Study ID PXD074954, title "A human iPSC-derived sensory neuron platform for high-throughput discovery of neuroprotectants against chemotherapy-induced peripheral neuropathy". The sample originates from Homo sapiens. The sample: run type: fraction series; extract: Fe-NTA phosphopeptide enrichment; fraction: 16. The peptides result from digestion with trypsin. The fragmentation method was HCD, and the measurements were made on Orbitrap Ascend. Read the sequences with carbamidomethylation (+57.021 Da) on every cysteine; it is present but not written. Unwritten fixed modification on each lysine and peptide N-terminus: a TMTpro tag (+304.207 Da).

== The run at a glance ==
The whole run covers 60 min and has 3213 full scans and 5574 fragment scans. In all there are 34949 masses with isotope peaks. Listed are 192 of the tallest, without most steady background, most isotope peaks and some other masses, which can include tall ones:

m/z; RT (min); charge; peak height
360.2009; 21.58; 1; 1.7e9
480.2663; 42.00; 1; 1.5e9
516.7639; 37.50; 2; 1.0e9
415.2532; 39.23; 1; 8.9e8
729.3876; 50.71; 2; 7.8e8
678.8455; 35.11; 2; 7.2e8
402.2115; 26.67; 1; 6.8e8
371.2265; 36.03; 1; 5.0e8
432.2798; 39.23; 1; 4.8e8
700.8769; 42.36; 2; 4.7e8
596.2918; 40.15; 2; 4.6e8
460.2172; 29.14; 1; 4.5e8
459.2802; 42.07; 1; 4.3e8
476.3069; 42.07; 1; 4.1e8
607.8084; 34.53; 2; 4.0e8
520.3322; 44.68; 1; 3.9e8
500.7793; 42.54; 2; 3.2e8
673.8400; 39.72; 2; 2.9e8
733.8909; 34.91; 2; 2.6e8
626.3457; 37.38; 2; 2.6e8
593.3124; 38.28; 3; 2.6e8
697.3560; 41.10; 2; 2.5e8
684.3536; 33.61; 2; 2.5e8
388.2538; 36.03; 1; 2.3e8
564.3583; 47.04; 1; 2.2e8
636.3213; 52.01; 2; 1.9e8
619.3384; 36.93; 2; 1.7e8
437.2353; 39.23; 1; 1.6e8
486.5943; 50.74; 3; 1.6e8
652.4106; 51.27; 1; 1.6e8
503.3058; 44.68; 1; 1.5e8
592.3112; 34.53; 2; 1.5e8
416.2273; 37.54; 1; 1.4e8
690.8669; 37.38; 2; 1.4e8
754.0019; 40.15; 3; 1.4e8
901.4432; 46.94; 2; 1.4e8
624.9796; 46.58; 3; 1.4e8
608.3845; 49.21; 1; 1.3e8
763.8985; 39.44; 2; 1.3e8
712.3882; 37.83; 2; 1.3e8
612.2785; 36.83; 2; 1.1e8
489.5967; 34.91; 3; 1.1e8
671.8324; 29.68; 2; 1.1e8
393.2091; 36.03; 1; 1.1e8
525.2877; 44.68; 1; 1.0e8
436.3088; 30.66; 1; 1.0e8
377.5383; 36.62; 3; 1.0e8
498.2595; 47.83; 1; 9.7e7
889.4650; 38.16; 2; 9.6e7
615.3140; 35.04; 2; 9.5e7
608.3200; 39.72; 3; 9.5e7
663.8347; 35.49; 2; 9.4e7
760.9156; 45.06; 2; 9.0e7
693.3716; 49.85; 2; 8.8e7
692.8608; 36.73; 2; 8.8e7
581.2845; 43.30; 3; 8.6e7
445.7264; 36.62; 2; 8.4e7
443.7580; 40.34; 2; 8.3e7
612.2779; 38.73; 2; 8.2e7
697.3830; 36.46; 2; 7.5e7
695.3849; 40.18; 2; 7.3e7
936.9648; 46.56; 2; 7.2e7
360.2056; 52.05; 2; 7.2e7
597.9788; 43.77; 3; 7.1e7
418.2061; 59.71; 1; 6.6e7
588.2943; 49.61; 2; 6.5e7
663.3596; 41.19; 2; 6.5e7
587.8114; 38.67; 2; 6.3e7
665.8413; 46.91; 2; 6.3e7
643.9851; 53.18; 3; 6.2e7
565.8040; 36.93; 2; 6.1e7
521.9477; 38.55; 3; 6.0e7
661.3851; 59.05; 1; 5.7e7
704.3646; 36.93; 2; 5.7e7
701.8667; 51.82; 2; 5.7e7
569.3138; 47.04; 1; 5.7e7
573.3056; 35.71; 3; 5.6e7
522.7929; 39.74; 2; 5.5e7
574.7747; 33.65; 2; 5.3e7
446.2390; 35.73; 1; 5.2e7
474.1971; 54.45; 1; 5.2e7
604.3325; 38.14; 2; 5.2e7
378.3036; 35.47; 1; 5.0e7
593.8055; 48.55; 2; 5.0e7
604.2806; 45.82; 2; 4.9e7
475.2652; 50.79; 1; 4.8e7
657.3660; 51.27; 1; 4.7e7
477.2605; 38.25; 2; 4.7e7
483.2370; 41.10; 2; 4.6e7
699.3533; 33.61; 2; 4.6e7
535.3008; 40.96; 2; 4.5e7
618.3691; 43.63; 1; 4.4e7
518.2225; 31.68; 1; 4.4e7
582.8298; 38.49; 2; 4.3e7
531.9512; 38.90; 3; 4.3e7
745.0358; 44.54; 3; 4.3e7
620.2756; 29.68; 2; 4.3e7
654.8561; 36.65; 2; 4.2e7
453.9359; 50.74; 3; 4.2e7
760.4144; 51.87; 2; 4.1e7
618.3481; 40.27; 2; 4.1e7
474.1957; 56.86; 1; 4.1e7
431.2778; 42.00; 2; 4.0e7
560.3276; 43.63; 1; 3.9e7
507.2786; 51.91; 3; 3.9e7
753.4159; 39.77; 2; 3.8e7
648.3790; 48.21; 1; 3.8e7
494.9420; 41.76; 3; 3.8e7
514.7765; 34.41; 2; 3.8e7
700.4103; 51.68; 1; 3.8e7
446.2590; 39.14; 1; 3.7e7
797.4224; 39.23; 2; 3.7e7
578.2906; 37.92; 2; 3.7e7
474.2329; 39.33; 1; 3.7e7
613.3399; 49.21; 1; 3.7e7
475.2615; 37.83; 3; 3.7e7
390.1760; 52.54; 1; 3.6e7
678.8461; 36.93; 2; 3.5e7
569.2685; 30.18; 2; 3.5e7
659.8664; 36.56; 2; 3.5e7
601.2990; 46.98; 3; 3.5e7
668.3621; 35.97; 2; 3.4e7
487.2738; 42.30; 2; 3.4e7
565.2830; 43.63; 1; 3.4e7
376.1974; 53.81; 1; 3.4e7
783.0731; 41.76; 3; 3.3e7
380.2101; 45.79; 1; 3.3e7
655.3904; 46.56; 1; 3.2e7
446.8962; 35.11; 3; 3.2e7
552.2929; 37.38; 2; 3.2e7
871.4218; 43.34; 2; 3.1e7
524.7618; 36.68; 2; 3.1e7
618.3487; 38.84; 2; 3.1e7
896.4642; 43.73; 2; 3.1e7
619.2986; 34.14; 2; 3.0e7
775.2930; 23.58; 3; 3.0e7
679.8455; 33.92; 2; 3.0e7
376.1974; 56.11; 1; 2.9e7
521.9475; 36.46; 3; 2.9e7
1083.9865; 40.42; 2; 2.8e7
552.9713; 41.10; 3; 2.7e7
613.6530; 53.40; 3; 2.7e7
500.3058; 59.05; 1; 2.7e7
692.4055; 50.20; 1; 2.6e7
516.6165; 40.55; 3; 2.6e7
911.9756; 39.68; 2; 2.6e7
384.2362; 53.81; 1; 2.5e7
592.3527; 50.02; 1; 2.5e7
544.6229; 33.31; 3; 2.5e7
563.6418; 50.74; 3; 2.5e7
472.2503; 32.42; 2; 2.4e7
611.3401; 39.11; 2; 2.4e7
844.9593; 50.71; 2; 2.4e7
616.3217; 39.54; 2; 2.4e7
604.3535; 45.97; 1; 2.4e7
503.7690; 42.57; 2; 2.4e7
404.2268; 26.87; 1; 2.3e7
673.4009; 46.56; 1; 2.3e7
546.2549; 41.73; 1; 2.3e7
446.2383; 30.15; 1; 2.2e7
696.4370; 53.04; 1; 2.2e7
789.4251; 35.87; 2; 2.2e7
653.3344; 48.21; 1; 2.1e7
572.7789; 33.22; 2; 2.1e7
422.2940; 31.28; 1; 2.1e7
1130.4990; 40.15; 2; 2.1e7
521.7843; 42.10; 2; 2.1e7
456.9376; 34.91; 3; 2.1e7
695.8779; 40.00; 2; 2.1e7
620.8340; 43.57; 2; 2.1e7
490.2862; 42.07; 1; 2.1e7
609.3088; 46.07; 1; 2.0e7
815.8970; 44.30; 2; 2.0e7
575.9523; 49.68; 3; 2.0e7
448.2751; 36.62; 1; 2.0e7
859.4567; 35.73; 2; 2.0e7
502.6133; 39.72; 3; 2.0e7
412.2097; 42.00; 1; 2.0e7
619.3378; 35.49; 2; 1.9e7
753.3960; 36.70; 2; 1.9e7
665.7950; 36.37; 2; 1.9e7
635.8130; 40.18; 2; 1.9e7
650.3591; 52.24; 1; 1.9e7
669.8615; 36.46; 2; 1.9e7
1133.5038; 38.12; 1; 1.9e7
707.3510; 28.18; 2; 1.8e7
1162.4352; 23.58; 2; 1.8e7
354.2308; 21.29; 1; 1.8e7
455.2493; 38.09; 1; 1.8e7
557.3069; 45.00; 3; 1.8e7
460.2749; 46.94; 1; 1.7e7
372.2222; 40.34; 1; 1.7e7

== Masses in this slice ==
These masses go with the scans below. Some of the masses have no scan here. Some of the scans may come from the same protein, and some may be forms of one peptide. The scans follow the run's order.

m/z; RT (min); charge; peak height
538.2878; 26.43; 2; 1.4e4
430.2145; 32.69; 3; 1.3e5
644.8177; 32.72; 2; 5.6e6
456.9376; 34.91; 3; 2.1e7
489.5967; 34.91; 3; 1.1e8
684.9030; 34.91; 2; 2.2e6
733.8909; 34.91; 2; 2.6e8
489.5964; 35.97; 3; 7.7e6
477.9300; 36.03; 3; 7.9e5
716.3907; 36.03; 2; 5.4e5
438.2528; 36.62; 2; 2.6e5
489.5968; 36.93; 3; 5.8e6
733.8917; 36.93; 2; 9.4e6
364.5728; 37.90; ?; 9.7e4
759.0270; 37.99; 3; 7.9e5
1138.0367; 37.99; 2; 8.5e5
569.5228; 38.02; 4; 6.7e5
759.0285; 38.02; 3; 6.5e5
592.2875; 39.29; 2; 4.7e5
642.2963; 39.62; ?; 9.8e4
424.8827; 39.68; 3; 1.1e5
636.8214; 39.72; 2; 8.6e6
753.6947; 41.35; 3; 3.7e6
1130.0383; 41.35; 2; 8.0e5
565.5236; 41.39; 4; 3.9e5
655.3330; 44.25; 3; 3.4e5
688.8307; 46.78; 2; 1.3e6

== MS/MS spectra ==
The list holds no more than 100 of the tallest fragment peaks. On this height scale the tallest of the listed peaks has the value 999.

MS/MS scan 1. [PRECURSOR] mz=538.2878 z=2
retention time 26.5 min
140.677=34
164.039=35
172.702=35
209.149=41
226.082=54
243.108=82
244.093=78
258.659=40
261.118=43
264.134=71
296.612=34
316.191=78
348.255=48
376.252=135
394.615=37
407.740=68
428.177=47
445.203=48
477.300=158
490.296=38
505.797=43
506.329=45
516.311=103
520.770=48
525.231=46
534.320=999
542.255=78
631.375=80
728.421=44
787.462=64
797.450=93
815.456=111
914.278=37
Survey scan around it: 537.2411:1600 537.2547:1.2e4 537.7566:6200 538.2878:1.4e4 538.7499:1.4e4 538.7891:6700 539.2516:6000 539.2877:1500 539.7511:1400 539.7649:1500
Leading candidate: ATGPPSQN (very high)
Source protein: G patch domain-containing protein 8 (GPATCH8, Q9UKJ3)
Matched peaks: y2+ 261.118, y4+ 445.203, y5+ 542.255, b1+ 376.252, b2+ 477.300, b3+ 534.320, b4+ 631.375, b5+ 728.421, b6+ 815.456, y2-H2O+ 243.108, y2-NH3+ 244.093, y4-NH3+ 428.177, y5-NH3+ 525.231, b3-H2O+ 516.311, b6-H2O+ 797.450, a1+ 348.255, a3+ 506.329, a6+ 787.462

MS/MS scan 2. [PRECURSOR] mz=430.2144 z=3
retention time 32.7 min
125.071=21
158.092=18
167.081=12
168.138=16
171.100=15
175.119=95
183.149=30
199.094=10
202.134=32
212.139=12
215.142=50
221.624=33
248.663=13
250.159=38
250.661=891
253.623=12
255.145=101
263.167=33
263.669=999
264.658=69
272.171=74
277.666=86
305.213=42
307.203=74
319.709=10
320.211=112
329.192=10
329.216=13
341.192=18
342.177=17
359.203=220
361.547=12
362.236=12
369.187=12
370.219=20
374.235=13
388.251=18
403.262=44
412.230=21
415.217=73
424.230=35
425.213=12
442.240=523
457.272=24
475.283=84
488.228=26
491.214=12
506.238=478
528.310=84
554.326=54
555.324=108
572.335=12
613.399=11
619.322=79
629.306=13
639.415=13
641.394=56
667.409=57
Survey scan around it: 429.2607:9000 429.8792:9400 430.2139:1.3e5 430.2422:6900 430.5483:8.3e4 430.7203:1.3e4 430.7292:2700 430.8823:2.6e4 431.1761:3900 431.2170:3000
Leading candidate: TS[Phospho]PIM[Oxidation]SPR (moderate); alternatively T[Phospho]SPIM[Oxidation]SPR (very low)
Same sequence; the site is what is uncertain.
Source protein: Nuclear factor of activated T-cells, cytoplasmic 2 (NFATC2, Q13469)
Matched peaks for the leading candidate: y1+ 175.119, y2+ 272.171, y3+ 359.203, y4+ 506.238, y4++ 253.623, y5+ 619.322, y1-NH3+ 158.092, y2-NH3+ 255.145, y3-H2O+ 341.192, y3-NH3+ 342.177, y3-H2O++ 171.100, y4-CH4SO+ 442.240, y4-H2O+ 488.228, y4-CH4SO++ 221.624, y5-CH4SO+ 555.324, b2-H3PO4+ 475.283, b3-H3PO4+ 572.335, whole tag 305.213

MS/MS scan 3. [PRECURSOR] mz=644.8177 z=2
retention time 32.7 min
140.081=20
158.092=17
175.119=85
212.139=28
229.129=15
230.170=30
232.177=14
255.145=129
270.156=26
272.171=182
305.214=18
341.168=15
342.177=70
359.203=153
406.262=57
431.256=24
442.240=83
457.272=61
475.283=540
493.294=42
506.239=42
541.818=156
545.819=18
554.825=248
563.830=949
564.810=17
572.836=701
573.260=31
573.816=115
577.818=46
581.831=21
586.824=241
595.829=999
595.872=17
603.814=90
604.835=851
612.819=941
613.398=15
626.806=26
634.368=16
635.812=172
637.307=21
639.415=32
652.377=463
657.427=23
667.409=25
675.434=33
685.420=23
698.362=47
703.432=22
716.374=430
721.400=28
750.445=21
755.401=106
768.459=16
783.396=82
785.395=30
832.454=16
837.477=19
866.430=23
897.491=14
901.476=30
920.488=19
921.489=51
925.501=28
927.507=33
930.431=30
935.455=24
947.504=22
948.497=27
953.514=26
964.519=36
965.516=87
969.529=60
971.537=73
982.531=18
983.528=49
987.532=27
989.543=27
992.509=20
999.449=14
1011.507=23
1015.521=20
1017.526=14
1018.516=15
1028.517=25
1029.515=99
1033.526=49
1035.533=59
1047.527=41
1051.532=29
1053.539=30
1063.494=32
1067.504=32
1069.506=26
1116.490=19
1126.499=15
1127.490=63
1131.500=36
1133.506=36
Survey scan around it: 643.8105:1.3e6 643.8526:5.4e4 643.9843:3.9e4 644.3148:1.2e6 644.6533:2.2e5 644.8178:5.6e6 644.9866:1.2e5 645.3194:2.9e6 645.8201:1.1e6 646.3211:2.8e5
Leading candidate: TS[Phospho]PIM[Oxidation]SPR (very high)
Source protein: Nuclear factor of activated T-cells, cytoplasmic 2 (NFATC2, Q13469)
Matched peaks: y1+ 175.119, y2+ 272.171, y3+ 359.203, y4+ 506.239, y6+ 716.374, b1+ 406.262, b2+ 573.260, b4+ 783.396, b5+ 930.431, y1-NH3+ 158.092, y2-NH3+ 255.145, y3-NH3+ 342.177, y4-CH4SO+ 442.240, y6-CH4SO+ 652.377, y6-H2O+ 698.362, y7-H3PO4+ 785.395, b2-H3PO4+ 475.283, b4-H3PO4+ 685.420, b5-H3PO4+ 832.454, b5-CH4SO+ 866.430, b6-H2O+ 999.449, a4+ 755.401, parent-H3PO4++ 595.829, parent-CH4SO++ 612.819, parent-H2O++ 635.812, whole tag 305.214

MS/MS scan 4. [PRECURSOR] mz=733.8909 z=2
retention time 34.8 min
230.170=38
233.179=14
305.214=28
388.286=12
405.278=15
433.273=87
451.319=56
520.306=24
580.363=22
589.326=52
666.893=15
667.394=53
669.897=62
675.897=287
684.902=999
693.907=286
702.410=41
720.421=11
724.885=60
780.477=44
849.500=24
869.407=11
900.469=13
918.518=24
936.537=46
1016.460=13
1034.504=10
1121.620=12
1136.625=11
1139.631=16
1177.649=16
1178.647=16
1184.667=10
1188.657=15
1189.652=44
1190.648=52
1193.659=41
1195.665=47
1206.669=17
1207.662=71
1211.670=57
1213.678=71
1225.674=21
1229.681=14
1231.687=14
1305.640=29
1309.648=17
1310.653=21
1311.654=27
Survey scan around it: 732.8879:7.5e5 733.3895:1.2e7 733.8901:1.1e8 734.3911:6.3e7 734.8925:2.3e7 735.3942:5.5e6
Leading candidate: QSS[Phospho]LSEK (very high)
Source protein: Kinesin-like protein KIF21A (KIF21A, Q7Z4S6)
Matched peaks: y1+ 451.319, y2+ 580.363, y3+ 667.394, y4+ 780.477, y6+ 1034.504, b1+ 433.273, b2+ 520.306, b6+ 1016.460, y5-H3PO4+ 849.500, y6-H3PO4+ 936.537, b3-H3PO4+ 589.326, b4-H3PO4+ 702.410, b5-H2O+ 869.407, a1+ 405.278, parent-H3PO4++ 684.902, parent-H2O++ 724.885, whole tag 305.214

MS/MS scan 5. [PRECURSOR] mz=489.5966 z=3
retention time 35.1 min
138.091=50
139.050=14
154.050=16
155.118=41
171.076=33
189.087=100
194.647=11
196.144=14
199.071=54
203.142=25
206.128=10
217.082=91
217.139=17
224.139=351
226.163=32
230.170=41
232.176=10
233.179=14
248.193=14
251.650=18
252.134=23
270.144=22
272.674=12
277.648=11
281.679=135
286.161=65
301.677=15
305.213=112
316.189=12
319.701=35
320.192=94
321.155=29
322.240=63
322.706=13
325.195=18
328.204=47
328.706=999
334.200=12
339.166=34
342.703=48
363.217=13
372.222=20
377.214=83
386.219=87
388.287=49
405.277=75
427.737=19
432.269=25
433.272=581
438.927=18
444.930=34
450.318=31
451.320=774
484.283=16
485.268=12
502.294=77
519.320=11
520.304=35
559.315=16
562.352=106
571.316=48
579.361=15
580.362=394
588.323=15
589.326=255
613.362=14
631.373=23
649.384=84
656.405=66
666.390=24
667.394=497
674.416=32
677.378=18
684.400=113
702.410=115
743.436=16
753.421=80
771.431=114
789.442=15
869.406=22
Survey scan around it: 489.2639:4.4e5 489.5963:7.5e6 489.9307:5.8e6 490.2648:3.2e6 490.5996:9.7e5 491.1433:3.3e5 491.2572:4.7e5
Same neutral mass as scan 4, in a different charge state and at about the same time. Shared peaks include scan 4's b1+, b2+, y1+, y2+ and y3+.
Leading candidate: QSS[Phospho]LSEK (moderate); alternatively QS[Phospho]SLSEK (very low)
Same sequence; the site is what is uncertain.
Source protein: Kinesin-like protein KIF21A (KIF21A, Q7Z4S6)
Matched peaks for the leading candidate: y1+ 451.320, y1++ 226.163, y2+ 580.362, y3+ 667.394, y3++ 334.200, b1+ 433.272, b2+ 520.304, y2-H2O+ 562.352, y2-H2O++ 281.679, y3-H2O+ 649.384, y3-H2O++ 325.195, b2-H2O+ 502.294, b3-H3PO4+ 589.326, b4-H3PO4+ 702.410, b5-H3PO4+ 789.442, b5-H2O+ 869.406, a1+ 405.277, int. SE-CO 189.087, int. SE-H2O 199.071, int. SE 217.082, whole tag 305.213

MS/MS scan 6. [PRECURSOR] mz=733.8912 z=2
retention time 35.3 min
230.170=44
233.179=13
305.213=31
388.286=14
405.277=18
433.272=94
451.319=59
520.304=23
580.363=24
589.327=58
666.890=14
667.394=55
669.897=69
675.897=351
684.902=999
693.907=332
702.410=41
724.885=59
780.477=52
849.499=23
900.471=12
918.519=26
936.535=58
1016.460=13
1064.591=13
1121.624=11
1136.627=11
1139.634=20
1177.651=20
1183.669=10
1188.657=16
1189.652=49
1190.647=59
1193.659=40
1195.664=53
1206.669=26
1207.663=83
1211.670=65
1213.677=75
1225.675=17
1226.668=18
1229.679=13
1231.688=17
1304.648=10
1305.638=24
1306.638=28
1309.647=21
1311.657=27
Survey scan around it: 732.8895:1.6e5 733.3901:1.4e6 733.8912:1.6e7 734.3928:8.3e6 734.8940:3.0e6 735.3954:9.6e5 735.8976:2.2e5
The same precursor as scan 4. Shared peaks include scan 4's b1+, b2+, b6+, y1+, y2+, y3+ and y4+.
Leading candidate: QSS[Phospho]LSEK (very high)
Source protein: Kinesin-like protein KIF21A (KIF21A, Q7Z4S6)
Matched peaks: y1+ 451.319, y2+ 580.363, y3+ 667.394, y4+ 780.477, b1+ 433.272, b2+ 520.304, b6+ 1016.460, y5-H3PO4+ 849.499, y6-H3PO4+ 936.535, b3-H3PO4+ 589.327, b4-H3PO4+ 702.410, a1+ 405.277, parent-H3PO4++ 684.902, parent-H2O++ 724.885, whole tag 305.213

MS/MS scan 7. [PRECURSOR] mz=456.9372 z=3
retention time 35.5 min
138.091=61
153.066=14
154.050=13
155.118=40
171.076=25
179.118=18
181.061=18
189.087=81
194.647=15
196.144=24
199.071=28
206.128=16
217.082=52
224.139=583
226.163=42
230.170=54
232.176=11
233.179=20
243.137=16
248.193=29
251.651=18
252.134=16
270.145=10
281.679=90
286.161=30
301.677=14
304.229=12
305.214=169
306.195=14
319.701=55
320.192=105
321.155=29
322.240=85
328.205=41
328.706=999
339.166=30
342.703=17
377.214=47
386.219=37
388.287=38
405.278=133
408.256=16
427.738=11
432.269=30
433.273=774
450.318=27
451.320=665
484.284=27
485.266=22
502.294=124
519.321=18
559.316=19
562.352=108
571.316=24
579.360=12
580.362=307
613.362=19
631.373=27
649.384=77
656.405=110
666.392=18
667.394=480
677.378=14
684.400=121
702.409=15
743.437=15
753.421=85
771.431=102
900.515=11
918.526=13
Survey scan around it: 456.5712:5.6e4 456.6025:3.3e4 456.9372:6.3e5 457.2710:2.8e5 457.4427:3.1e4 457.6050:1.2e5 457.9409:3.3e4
Against scan 4, the neutral mass is about 97.98 Da lighter. Shared peaks include that scan's b1+, y1+, y2+ and y3+.
Leading candidate: QS[Dehydrated]SLSEK (high)
Source protein: Kinesin-like protein KIF21A (KIF21A, Q7Z4S6)
Matched peaks: y1+ 451.320, y1++ 226.163, y2+ 580.362, y3+ 667.394, b1+ 433.273, b2+ 502.294, b4+ 702.409, y2-H2O+ 562.352, y2-H2O++ 281.679, y3-H2O+ 649.384, y6-H2O+ 918.526, b2-H2O+ 484.284, b2-NH3+ 485.266, b3-H2O+ 571.316, b4-H2O+ 684.400, b5-H2O+ 771.431, a1+ 405.278, int. SE-CO 189.087, int. SE-H2O 199.071, int. SE 217.082, int. S[Dehydrated]SL-H2O 252.134, int. S[Dehydrated]SL 270.145, whole tag 305.214

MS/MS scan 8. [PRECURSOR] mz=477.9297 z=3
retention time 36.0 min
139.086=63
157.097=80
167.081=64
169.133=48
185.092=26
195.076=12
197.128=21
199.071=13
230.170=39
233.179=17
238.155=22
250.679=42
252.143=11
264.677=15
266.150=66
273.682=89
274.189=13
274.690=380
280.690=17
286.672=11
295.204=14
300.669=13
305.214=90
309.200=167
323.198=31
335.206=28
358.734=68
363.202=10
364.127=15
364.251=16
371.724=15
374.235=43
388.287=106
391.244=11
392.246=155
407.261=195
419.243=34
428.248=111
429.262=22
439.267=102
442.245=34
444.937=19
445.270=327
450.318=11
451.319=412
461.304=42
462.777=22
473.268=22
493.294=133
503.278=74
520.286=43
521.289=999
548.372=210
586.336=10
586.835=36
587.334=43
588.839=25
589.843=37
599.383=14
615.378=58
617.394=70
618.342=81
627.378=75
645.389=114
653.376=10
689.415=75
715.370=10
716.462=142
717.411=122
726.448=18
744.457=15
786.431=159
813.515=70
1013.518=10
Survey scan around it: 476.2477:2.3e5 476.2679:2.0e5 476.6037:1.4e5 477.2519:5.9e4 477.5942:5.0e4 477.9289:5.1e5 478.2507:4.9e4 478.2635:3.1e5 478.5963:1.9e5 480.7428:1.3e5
Leading candidate: SEPVS[Phospho]PK (very high)
Source protein: Chromodomain-helicase-DNA-binding protein 9 (CHD9, Q3L8U1)
Matched peaks: y1+ 451.319, y2+ 548.372, y2++ 274.690, y3+ 715.370, b1+ 392.246, b2+ 521.289, b3+ 618.342, b4+ 717.411, y3-H3PO4+ 617.394, y3-H3PO4++ 309.200, y4-H3PO4+ 716.462, y4-H3PO4++ 358.734, y5-H3PO4+ 813.515, y5-H3PO4++ 407.261, b2-H2O+ 503.278, b5-H3PO4+ 786.431, a1+ 364.251, a2+ 493.294, a4+ 689.415, parent-H3PO4+++ 445.270, int. PV-CO 169.133, int. PV 197.128, int. PVS[Phospho] 364.127, whole tag 305.214

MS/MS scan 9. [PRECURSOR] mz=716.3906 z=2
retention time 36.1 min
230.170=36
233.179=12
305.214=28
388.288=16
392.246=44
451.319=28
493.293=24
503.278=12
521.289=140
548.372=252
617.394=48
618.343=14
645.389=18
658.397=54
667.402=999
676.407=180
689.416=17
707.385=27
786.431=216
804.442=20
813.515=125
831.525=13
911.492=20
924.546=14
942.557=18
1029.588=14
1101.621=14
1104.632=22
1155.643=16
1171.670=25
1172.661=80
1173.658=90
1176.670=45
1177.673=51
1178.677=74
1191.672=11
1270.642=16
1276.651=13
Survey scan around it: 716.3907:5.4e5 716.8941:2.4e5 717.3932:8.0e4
The same neutral mass as scan 8, at another charge and at about the same time. The peaks in common include scan 8's b1+, b2+, b3+, y1+ and y2+.
Leading candidate: SEPVS[Phospho]PK (very high)
Source protein: Chromodomain-helicase-DNA-binding protein 9 (CHD9, Q3L8U1)
Matched peaks: y1+ 451.319, y2+ 548.372, y5+ 911.492, b1+ 392.246, b2+ 521.289, b3+ 618.343, y3-H3PO4+ 617.394, y5-H3PO4+ 813.515, y6-H3PO4+ 942.557, b2-H2O+ 503.278, b5-H3PO4+ 786.431, a2+ 493.293, parent-H3PO4++ 667.402, parent-H2O++ 707.385, whole tag 305.214

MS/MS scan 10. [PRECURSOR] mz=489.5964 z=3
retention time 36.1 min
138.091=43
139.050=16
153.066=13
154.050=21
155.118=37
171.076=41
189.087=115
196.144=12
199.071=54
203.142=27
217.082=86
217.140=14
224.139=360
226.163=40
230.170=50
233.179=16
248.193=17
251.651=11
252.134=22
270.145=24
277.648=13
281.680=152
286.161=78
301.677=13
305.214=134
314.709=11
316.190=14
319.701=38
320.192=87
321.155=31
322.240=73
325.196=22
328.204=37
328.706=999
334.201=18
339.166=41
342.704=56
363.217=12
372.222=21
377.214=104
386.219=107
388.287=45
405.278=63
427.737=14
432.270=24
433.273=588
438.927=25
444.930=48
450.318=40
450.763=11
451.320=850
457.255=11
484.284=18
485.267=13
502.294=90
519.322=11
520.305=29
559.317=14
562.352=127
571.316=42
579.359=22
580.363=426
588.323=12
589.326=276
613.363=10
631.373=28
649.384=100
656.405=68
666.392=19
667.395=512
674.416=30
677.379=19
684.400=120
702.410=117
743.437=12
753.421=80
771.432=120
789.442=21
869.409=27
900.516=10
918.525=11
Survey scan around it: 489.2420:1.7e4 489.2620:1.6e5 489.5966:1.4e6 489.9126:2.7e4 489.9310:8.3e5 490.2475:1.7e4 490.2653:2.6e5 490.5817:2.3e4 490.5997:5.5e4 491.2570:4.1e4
Same neutral mass as scan 4, at another charge. Shared peaks include scan 4's b1+, b2+, y1+, y2+ and y3+.
Leading candidate: QSS[Phospho]LSEK (moderate); alternatively QS[Phospho]SLSEK (very low)
Same sequence; the site is what is uncertain.
Source protein: Kinesin-like protein KIF21A (KIF21A, Q7Z4S6)
Matched peaks for the leading candidate: y1+ 451.320, y1++ 226.163, y2+ 580.363, y3+ 667.395, y3++ 334.201, b1+ 433.273, b2+ 520.305, y2-H2O+ 562.352, y2-H2O++ 281.680, y3-H2O+ 649.384, y3-H2O++ 325.196, b2-H2O+ 502.294, b3-H3PO4+ 589.326, b4-H3PO4+ 702.410, b5-H3PO4+ 789.442, b5-H2O+ 869.409, a1+ 405.278, int. SE-CO 189.087, int. SE-H2O 199.071, int. SE 217.082, whole tag 305.214

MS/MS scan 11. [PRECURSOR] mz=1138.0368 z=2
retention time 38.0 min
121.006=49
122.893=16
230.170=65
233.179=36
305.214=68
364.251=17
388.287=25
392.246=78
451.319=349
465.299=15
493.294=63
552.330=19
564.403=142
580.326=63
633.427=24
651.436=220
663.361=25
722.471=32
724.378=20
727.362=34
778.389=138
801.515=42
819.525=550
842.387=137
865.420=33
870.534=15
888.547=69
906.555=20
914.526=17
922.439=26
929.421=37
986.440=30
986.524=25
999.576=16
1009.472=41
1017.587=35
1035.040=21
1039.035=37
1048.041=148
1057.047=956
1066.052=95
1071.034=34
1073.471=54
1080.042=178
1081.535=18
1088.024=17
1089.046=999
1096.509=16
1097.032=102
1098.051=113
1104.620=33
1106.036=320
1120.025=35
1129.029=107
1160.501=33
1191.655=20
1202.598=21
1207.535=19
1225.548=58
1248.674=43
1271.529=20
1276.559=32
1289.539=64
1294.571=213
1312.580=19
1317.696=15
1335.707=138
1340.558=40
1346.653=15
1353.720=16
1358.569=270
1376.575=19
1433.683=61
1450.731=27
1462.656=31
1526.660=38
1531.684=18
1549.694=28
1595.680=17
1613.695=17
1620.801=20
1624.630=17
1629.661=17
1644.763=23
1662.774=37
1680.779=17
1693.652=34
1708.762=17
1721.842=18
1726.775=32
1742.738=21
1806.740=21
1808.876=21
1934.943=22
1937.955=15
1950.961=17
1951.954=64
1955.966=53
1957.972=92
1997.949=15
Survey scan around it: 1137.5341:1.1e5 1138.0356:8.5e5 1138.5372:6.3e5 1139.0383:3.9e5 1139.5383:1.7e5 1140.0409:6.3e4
Leading candidate: STSM[Oxidation]DSGSSES[Phospho]PASLK (very high)
Source protein: Intersectin-1 (ITSN1, Q15811)
Matched peaks: y1+ 451.319, y2+ 564.403, y3+ 651.436, y4+ 722.471, y5+ 819.525, y6+ 986.524, y8+ 1202.598, y10+ 1346.653, y11+ 1433.683, b1+ 392.246, b2+ 493.294, b3+ 580.326, b4+ 727.362, b5+ 842.387, b6+ 929.421, b7+ 986.440, b8+ 1073.471, b9+ 1160.501, b10+ 1289.539, b13+ 1624.630, y3-H2O+ 633.427, y5-H2O+ 801.515, y6-H3PO4+ 888.547, y7-H3PO4+ 1017.587, y8-H3PO4+ 1104.620, y9-H3PO4+ 1191.655, y10-H3PO4+ 1248.674, y11-H3PO4+ 1335.707, y12-H3PO4+ 1450.731, y12-NH3+ 1531.684, b4-CH4SO+ 663.361, b5-CH4SO+ 778.389, b6-CH4SO+ 865.420, b7-CH4SO+ 922.439, b8-CH4SO+ 1009.472, b9-CH4SO+ 1096.509, b10-CH4SO+ 1225.548, b10-H2O+ 1271.529, b11-H3PO4+ 1358.569, b13-H3PO4+ 1526.660, b14-H3PO4+ 1613.695, b14-H2O+ 1693.652, b15-H3PO4+ 1726.775, b15-H2O+ 1806.740, a1+ 364.251, a2+ 465.299, a3+ 552.330, parent-H3PO4++ 1089.046, parent-CH4SO++ 1106.036, parent-H2O++ 1129.029, whole tag 305.214

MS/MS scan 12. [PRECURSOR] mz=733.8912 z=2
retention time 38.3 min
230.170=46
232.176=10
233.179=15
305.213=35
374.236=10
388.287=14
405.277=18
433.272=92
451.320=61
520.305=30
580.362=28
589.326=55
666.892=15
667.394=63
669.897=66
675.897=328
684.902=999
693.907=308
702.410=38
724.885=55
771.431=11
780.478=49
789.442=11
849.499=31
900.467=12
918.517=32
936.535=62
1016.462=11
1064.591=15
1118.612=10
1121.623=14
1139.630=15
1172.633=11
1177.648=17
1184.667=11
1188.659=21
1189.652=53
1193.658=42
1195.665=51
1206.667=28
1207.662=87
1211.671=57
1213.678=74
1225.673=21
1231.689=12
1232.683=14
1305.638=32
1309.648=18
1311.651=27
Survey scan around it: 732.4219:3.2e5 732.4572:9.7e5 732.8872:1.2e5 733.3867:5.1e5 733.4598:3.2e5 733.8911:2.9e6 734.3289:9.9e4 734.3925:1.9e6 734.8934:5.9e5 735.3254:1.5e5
Same precursor as scan 6, but 3 min later. The peaks in common include scan 6's b1+, b2+, b6+, y1+, y2+, y3+ and y4+.
Leading candidate: QSS[Phospho]LSEK (very high)
Source protein: Kinesin-like protein KIF21A (KIF21A, Q7Z4S6)
Matched peaks: y1+ 451.320, y2+ 580.362, y3+ 667.394, y4+ 780.478, b1+ 433.272, b2+ 520.305, b6+ 1016.462, y5-H3PO4+ 849.499, y6-H3PO4+ 936.535, b3-H3PO4+ 589.326, b4-H3PO4+ 702.410, b5-H3PO4+ 789.442, a1+ 405.277, parent-H3PO4++ 684.902, parent-H2O++ 724.885, whole tag 305.213

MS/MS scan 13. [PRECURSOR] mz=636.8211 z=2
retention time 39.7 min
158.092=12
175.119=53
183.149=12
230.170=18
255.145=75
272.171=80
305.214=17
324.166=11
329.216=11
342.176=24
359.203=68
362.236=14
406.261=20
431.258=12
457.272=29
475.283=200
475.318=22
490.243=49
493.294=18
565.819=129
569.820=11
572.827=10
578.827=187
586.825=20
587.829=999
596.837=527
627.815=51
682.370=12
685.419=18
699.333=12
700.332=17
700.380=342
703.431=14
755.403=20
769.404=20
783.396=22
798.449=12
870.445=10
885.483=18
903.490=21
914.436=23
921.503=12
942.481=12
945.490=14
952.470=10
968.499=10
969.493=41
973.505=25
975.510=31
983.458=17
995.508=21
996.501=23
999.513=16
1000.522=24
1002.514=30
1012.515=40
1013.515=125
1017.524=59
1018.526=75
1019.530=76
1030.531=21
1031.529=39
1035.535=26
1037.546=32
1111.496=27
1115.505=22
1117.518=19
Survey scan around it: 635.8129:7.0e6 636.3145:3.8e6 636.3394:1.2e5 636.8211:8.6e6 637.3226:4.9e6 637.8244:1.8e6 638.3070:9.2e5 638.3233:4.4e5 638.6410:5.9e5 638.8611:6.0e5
Compared with scan 3, the neutral mass is about 15.99 Da lighter. The peaks in common include that scan's b1+, b4+, y1+, y2+ and y3+. Shifted by that mass: that scan's b5+ to 914.436, y4+ to 490.243, y6+ to 700.380.
Leading candidate: TS[Phospho]PIMSPR (very high)
Source protein: Nuclear factor of activated T-cells, cytoplasmic 2 (NFATC2, Q13469)
Matched peaks: y1+ 175.119, y2+ 272.171, y3+ 359.203, y4+ 490.243, y6+ 700.380, b1+ 406.261, b4+ 783.396, b5+ 914.436, y1-NH3+ 158.092, y2-NH3+ 255.145, y3-NH3+ 342.176, y6-H2O+ 682.370, y7-H3PO4+ 769.404, b2-H3PO4+ 475.283, b4-H3PO4+ 685.419, b6-H3PO4+ 903.490, b6-H2O+ 983.458, a4+ 755.403, parent-H3PO4++ 587.829, parent-H2O++ 627.815, whole tag 305.214

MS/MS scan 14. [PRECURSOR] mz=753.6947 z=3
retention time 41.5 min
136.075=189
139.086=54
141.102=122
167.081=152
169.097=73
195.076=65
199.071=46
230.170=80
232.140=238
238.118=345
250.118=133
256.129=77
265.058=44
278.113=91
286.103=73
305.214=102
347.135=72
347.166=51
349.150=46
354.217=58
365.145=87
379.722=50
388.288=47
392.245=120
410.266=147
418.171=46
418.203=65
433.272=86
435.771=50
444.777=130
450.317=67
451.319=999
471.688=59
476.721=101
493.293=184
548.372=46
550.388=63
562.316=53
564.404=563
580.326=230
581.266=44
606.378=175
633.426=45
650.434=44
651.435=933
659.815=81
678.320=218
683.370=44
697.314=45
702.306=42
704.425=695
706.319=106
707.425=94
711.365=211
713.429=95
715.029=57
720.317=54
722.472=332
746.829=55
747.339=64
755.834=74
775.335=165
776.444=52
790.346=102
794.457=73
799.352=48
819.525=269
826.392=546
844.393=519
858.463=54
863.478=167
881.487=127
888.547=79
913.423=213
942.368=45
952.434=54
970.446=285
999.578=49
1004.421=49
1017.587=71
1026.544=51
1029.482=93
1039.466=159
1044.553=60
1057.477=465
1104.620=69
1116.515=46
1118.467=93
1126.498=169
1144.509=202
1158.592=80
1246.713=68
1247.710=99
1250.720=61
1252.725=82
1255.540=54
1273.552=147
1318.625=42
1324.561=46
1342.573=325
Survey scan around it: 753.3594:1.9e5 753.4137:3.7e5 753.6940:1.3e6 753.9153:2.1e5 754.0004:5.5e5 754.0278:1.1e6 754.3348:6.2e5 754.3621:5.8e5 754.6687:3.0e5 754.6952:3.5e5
Against scan 11, the neutral mass is about 16.00 Da lighter. Recurring here: that scan's b1+, b2+, b3+, y1+, y2+, y3+, y4+ and y5+. Moved by the same mass: scan 11's b4+ to 711.365, b5+ to 826.392, b6+ to 913.423, b7+ to 970.446, b8+ to 1057.477.
Leading candidate: STSMDSGSSES[Phospho]PASLK (very high)
Source protein: Intersectin-1 (ITSN1, Q15811)
Matched peaks: y1+ 451.319, y2+ 564.404, y3+ 651.435, y4+ 722.472, y5+ 819.525, y5++ 410.266, b1+ 392.245, b2+ 493.293, b3+ 580.326, b4+ 711.365, b5+ 826.392, b6+ 913.423, b7+ 970.446, b8+ 1057.477, b9+ 1144.509, b10+ 1273.552, y3-H2O+ 633.426, y6-H3PO4+ 888.547, y6-H3PO4++ 444.777, y7-H3PO4+ 1017.587, y8-H3PO4+ 1104.620, b3-H2O+ 562.316, b7-H2O+ 952.434, b8-H2O+ 1039.466, b9-H2O+ 1126.498, b10-H2O+ 1255.540, b11-H3PO4+ 1342.573, a4+ 683.370, a8+ 1029.482, a9+ 1116.515, int. PA-CO 141.102, int. PA 169.097, int. PAS-H2O 238.118, int. PAS 256.129, int. S[Phospho]P 265.058, whole tag 305.214

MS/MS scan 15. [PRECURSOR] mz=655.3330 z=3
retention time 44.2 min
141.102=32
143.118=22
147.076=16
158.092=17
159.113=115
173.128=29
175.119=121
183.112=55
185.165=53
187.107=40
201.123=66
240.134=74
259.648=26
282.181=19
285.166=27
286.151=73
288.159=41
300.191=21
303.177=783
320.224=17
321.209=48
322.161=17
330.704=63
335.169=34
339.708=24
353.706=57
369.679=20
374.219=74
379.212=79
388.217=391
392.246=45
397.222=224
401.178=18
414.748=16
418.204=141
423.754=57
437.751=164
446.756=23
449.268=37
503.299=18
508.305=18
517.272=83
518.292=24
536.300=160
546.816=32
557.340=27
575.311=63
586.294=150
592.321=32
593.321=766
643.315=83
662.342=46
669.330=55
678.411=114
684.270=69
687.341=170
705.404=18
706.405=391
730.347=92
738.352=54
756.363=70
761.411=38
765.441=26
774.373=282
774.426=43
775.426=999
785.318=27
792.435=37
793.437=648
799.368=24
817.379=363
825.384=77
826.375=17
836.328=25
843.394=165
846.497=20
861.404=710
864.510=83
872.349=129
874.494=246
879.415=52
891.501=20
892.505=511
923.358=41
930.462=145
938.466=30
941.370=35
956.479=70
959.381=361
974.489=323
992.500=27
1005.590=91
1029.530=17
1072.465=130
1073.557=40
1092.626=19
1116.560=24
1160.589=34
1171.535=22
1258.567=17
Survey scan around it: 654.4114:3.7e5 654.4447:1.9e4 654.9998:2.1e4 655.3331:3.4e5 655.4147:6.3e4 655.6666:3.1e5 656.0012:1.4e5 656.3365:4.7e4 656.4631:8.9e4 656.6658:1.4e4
Leading candidate: SGSGISVISSTS[Phospho]VDQR (high)
Source protein: Intersectin-1 (ITSN1, Q15811)
Matched peaks: y1+ 175.119, y2+ 303.177, y3+ 418.204, y4+ 517.272, y5+ 684.270, y6+ 785.318, y7+ 872.349, y8+ 959.381, y9+ 1072.465, y10+ 1171.535, y11+ 1258.567, b1+ 392.246, b2+ 449.268, b3+ 536.300, b4+ 593.321, b5+ 706.405, b6+ 793.437, b7+ 892.505, b8+ 1005.590, b9+ 1092.626, y1-NH3+ 158.092, y2-H2O+ 285.166, y2-NH3+ 286.151, y3-NH3+ 401.178, y5-H3PO4+ 586.294, y6-H3PO4+ 687.341, y7-H3PO4+ 774.373, y8-H3PO4+ 861.404, y8-H2O+ 941.370, y9-H3PO4+ 974.489, y10-H3PO4+ 1073.557, y11-H3PO4+ 1160.589, b3-H2O+ 518.292, b4-H2O+ 575.311, b6-H2O+ 775.426, b7-H2O+ 874.494, a3+ 508.305, a5+ 678.411, a6+ 765.441, a7+ 864.510, int. SV-CO 159.113, int. IS-CO 173.128, int. IS-H2O 183.112, int. SV 187.107, int. IS 201.123, int. ISV-H2O 282.181, int. ISV 300.191

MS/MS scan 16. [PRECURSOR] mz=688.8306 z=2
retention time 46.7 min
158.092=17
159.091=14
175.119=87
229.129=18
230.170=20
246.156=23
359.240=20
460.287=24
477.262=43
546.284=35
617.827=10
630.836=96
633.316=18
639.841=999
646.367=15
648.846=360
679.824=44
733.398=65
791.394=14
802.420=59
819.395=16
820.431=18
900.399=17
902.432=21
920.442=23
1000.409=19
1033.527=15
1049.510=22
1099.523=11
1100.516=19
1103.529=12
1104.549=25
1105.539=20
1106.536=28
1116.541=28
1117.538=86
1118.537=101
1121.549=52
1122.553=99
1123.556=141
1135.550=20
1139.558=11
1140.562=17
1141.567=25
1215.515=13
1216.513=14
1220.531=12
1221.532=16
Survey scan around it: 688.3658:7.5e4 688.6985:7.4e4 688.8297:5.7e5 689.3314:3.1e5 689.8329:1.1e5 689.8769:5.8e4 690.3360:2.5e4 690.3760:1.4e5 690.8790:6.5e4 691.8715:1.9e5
Leading candidate: GDS[Phospho]SWTLAR (very high)
Source protein: Leucine-rich repeats and immunoglobulin-like domains protein 1 (LRIG1, Q96JA1)
Matched peaks: y1+ 175.119, y2+ 246.156, y3+ 359.240, y4+ 460.287, y5+ 646.367, y6+ 733.398, y7+ 900.399, b2+ 477.262, y1-NH3+ 158.092, y2-NH3+ 229.129, y7-H3PO4+ 802.420, b3-H3PO4+ 546.284, b4-H3PO4+ 633.316, b5-H3PO4+ 819.395, b6-H3PO4+ 920.442, b6-H2O+ 1000.409, b7-H3PO4+ 1033.527, parent-H3PO4++ 639.841, parent-H2O++ 679.824, imm(W) 159.091

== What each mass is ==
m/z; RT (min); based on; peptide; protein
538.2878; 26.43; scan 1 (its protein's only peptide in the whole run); ATGPPSQN; GPATCH8 (rests on one peptide)
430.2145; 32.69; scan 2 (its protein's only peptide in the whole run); TS[Phospho]PIM[Oxidation]SPR (site uncertain); NFATC2 (rests on one peptide)
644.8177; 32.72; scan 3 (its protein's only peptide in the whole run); TS[Phospho]PIM[Oxidation]SPR; NFATC2 (rests on one peptide)
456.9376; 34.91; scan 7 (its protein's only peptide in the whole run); QS[Dehydrated]SLSEK; KIF21A (rests on one peptide)
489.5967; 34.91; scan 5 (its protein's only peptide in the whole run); QSS[Phospho]LSEK (site uncertain); KIF21A (rests on one peptide)
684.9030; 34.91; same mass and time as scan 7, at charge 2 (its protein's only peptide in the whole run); QS[Dehydrated]SLSEK; KIF21A (rests on one peptide)
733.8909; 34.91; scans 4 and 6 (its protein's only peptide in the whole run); QSS[Phospho]LSEK; KIF21A (rests on one peptide)
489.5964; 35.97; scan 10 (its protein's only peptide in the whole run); QSS[Phospho]LSEK (site uncertain); KIF21A (rests on one peptide)
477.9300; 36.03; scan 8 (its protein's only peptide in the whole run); SEPVS[Phospho]PK; CHD9 (rests on one peptide)
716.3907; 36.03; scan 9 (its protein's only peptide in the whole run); SEPVS[Phospho]PK; CHD9 (rests on one peptide)
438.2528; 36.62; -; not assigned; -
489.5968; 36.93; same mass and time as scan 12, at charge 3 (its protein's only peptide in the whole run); QSS[Phospho]LSEK; KIF21A (rests on one peptide)
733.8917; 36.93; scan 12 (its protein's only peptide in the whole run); QSS[Phospho]LSEK; KIF21A (rests on one peptide)
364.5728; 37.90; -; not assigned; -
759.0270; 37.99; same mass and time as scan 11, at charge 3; STSM[Oxidation]DSGSSES[Phospho]PASLK; ITSN1
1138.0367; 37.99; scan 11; STSM[Oxidation]DSGSSES[Phospho]PASLK; ITSN1
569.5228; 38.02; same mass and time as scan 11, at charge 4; STSM[Oxidation]DSGSSES[Phospho]PASLK; ITSN1
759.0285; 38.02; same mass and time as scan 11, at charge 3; STSM[Oxidation]DSGSSES[Phospho]PASLK; ITSN1
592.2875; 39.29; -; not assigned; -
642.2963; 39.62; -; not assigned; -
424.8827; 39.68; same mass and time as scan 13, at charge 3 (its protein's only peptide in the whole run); TS[Phospho]PIMSPR; NFATC2 (rests on one peptide)
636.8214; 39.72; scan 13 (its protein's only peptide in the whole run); TS[Phospho]PIMSPR; NFATC2 (rests on one peptide)
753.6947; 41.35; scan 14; STSMDSGSSES[Phospho]PASLK; ITSN1
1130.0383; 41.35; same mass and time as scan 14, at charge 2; STSMDSGSSES[Phospho]PASLK; ITSN1
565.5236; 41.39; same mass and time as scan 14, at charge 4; STSMDSGSSES[Phospho]PASLK; ITSN1
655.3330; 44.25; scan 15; SGSGISVISSTS[Phospho]VDQR; ITSN1
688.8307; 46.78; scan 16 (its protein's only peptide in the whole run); GDS[Phospho]SWTLAR; LRIG1 (rests on one peptide)

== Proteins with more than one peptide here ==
- Scans 11, 14 and 15: 2 peptides of Intersectin-1 (ITSN1, Q15811). These scans cover residues 313-328 and 976-991 of its 1721 residues.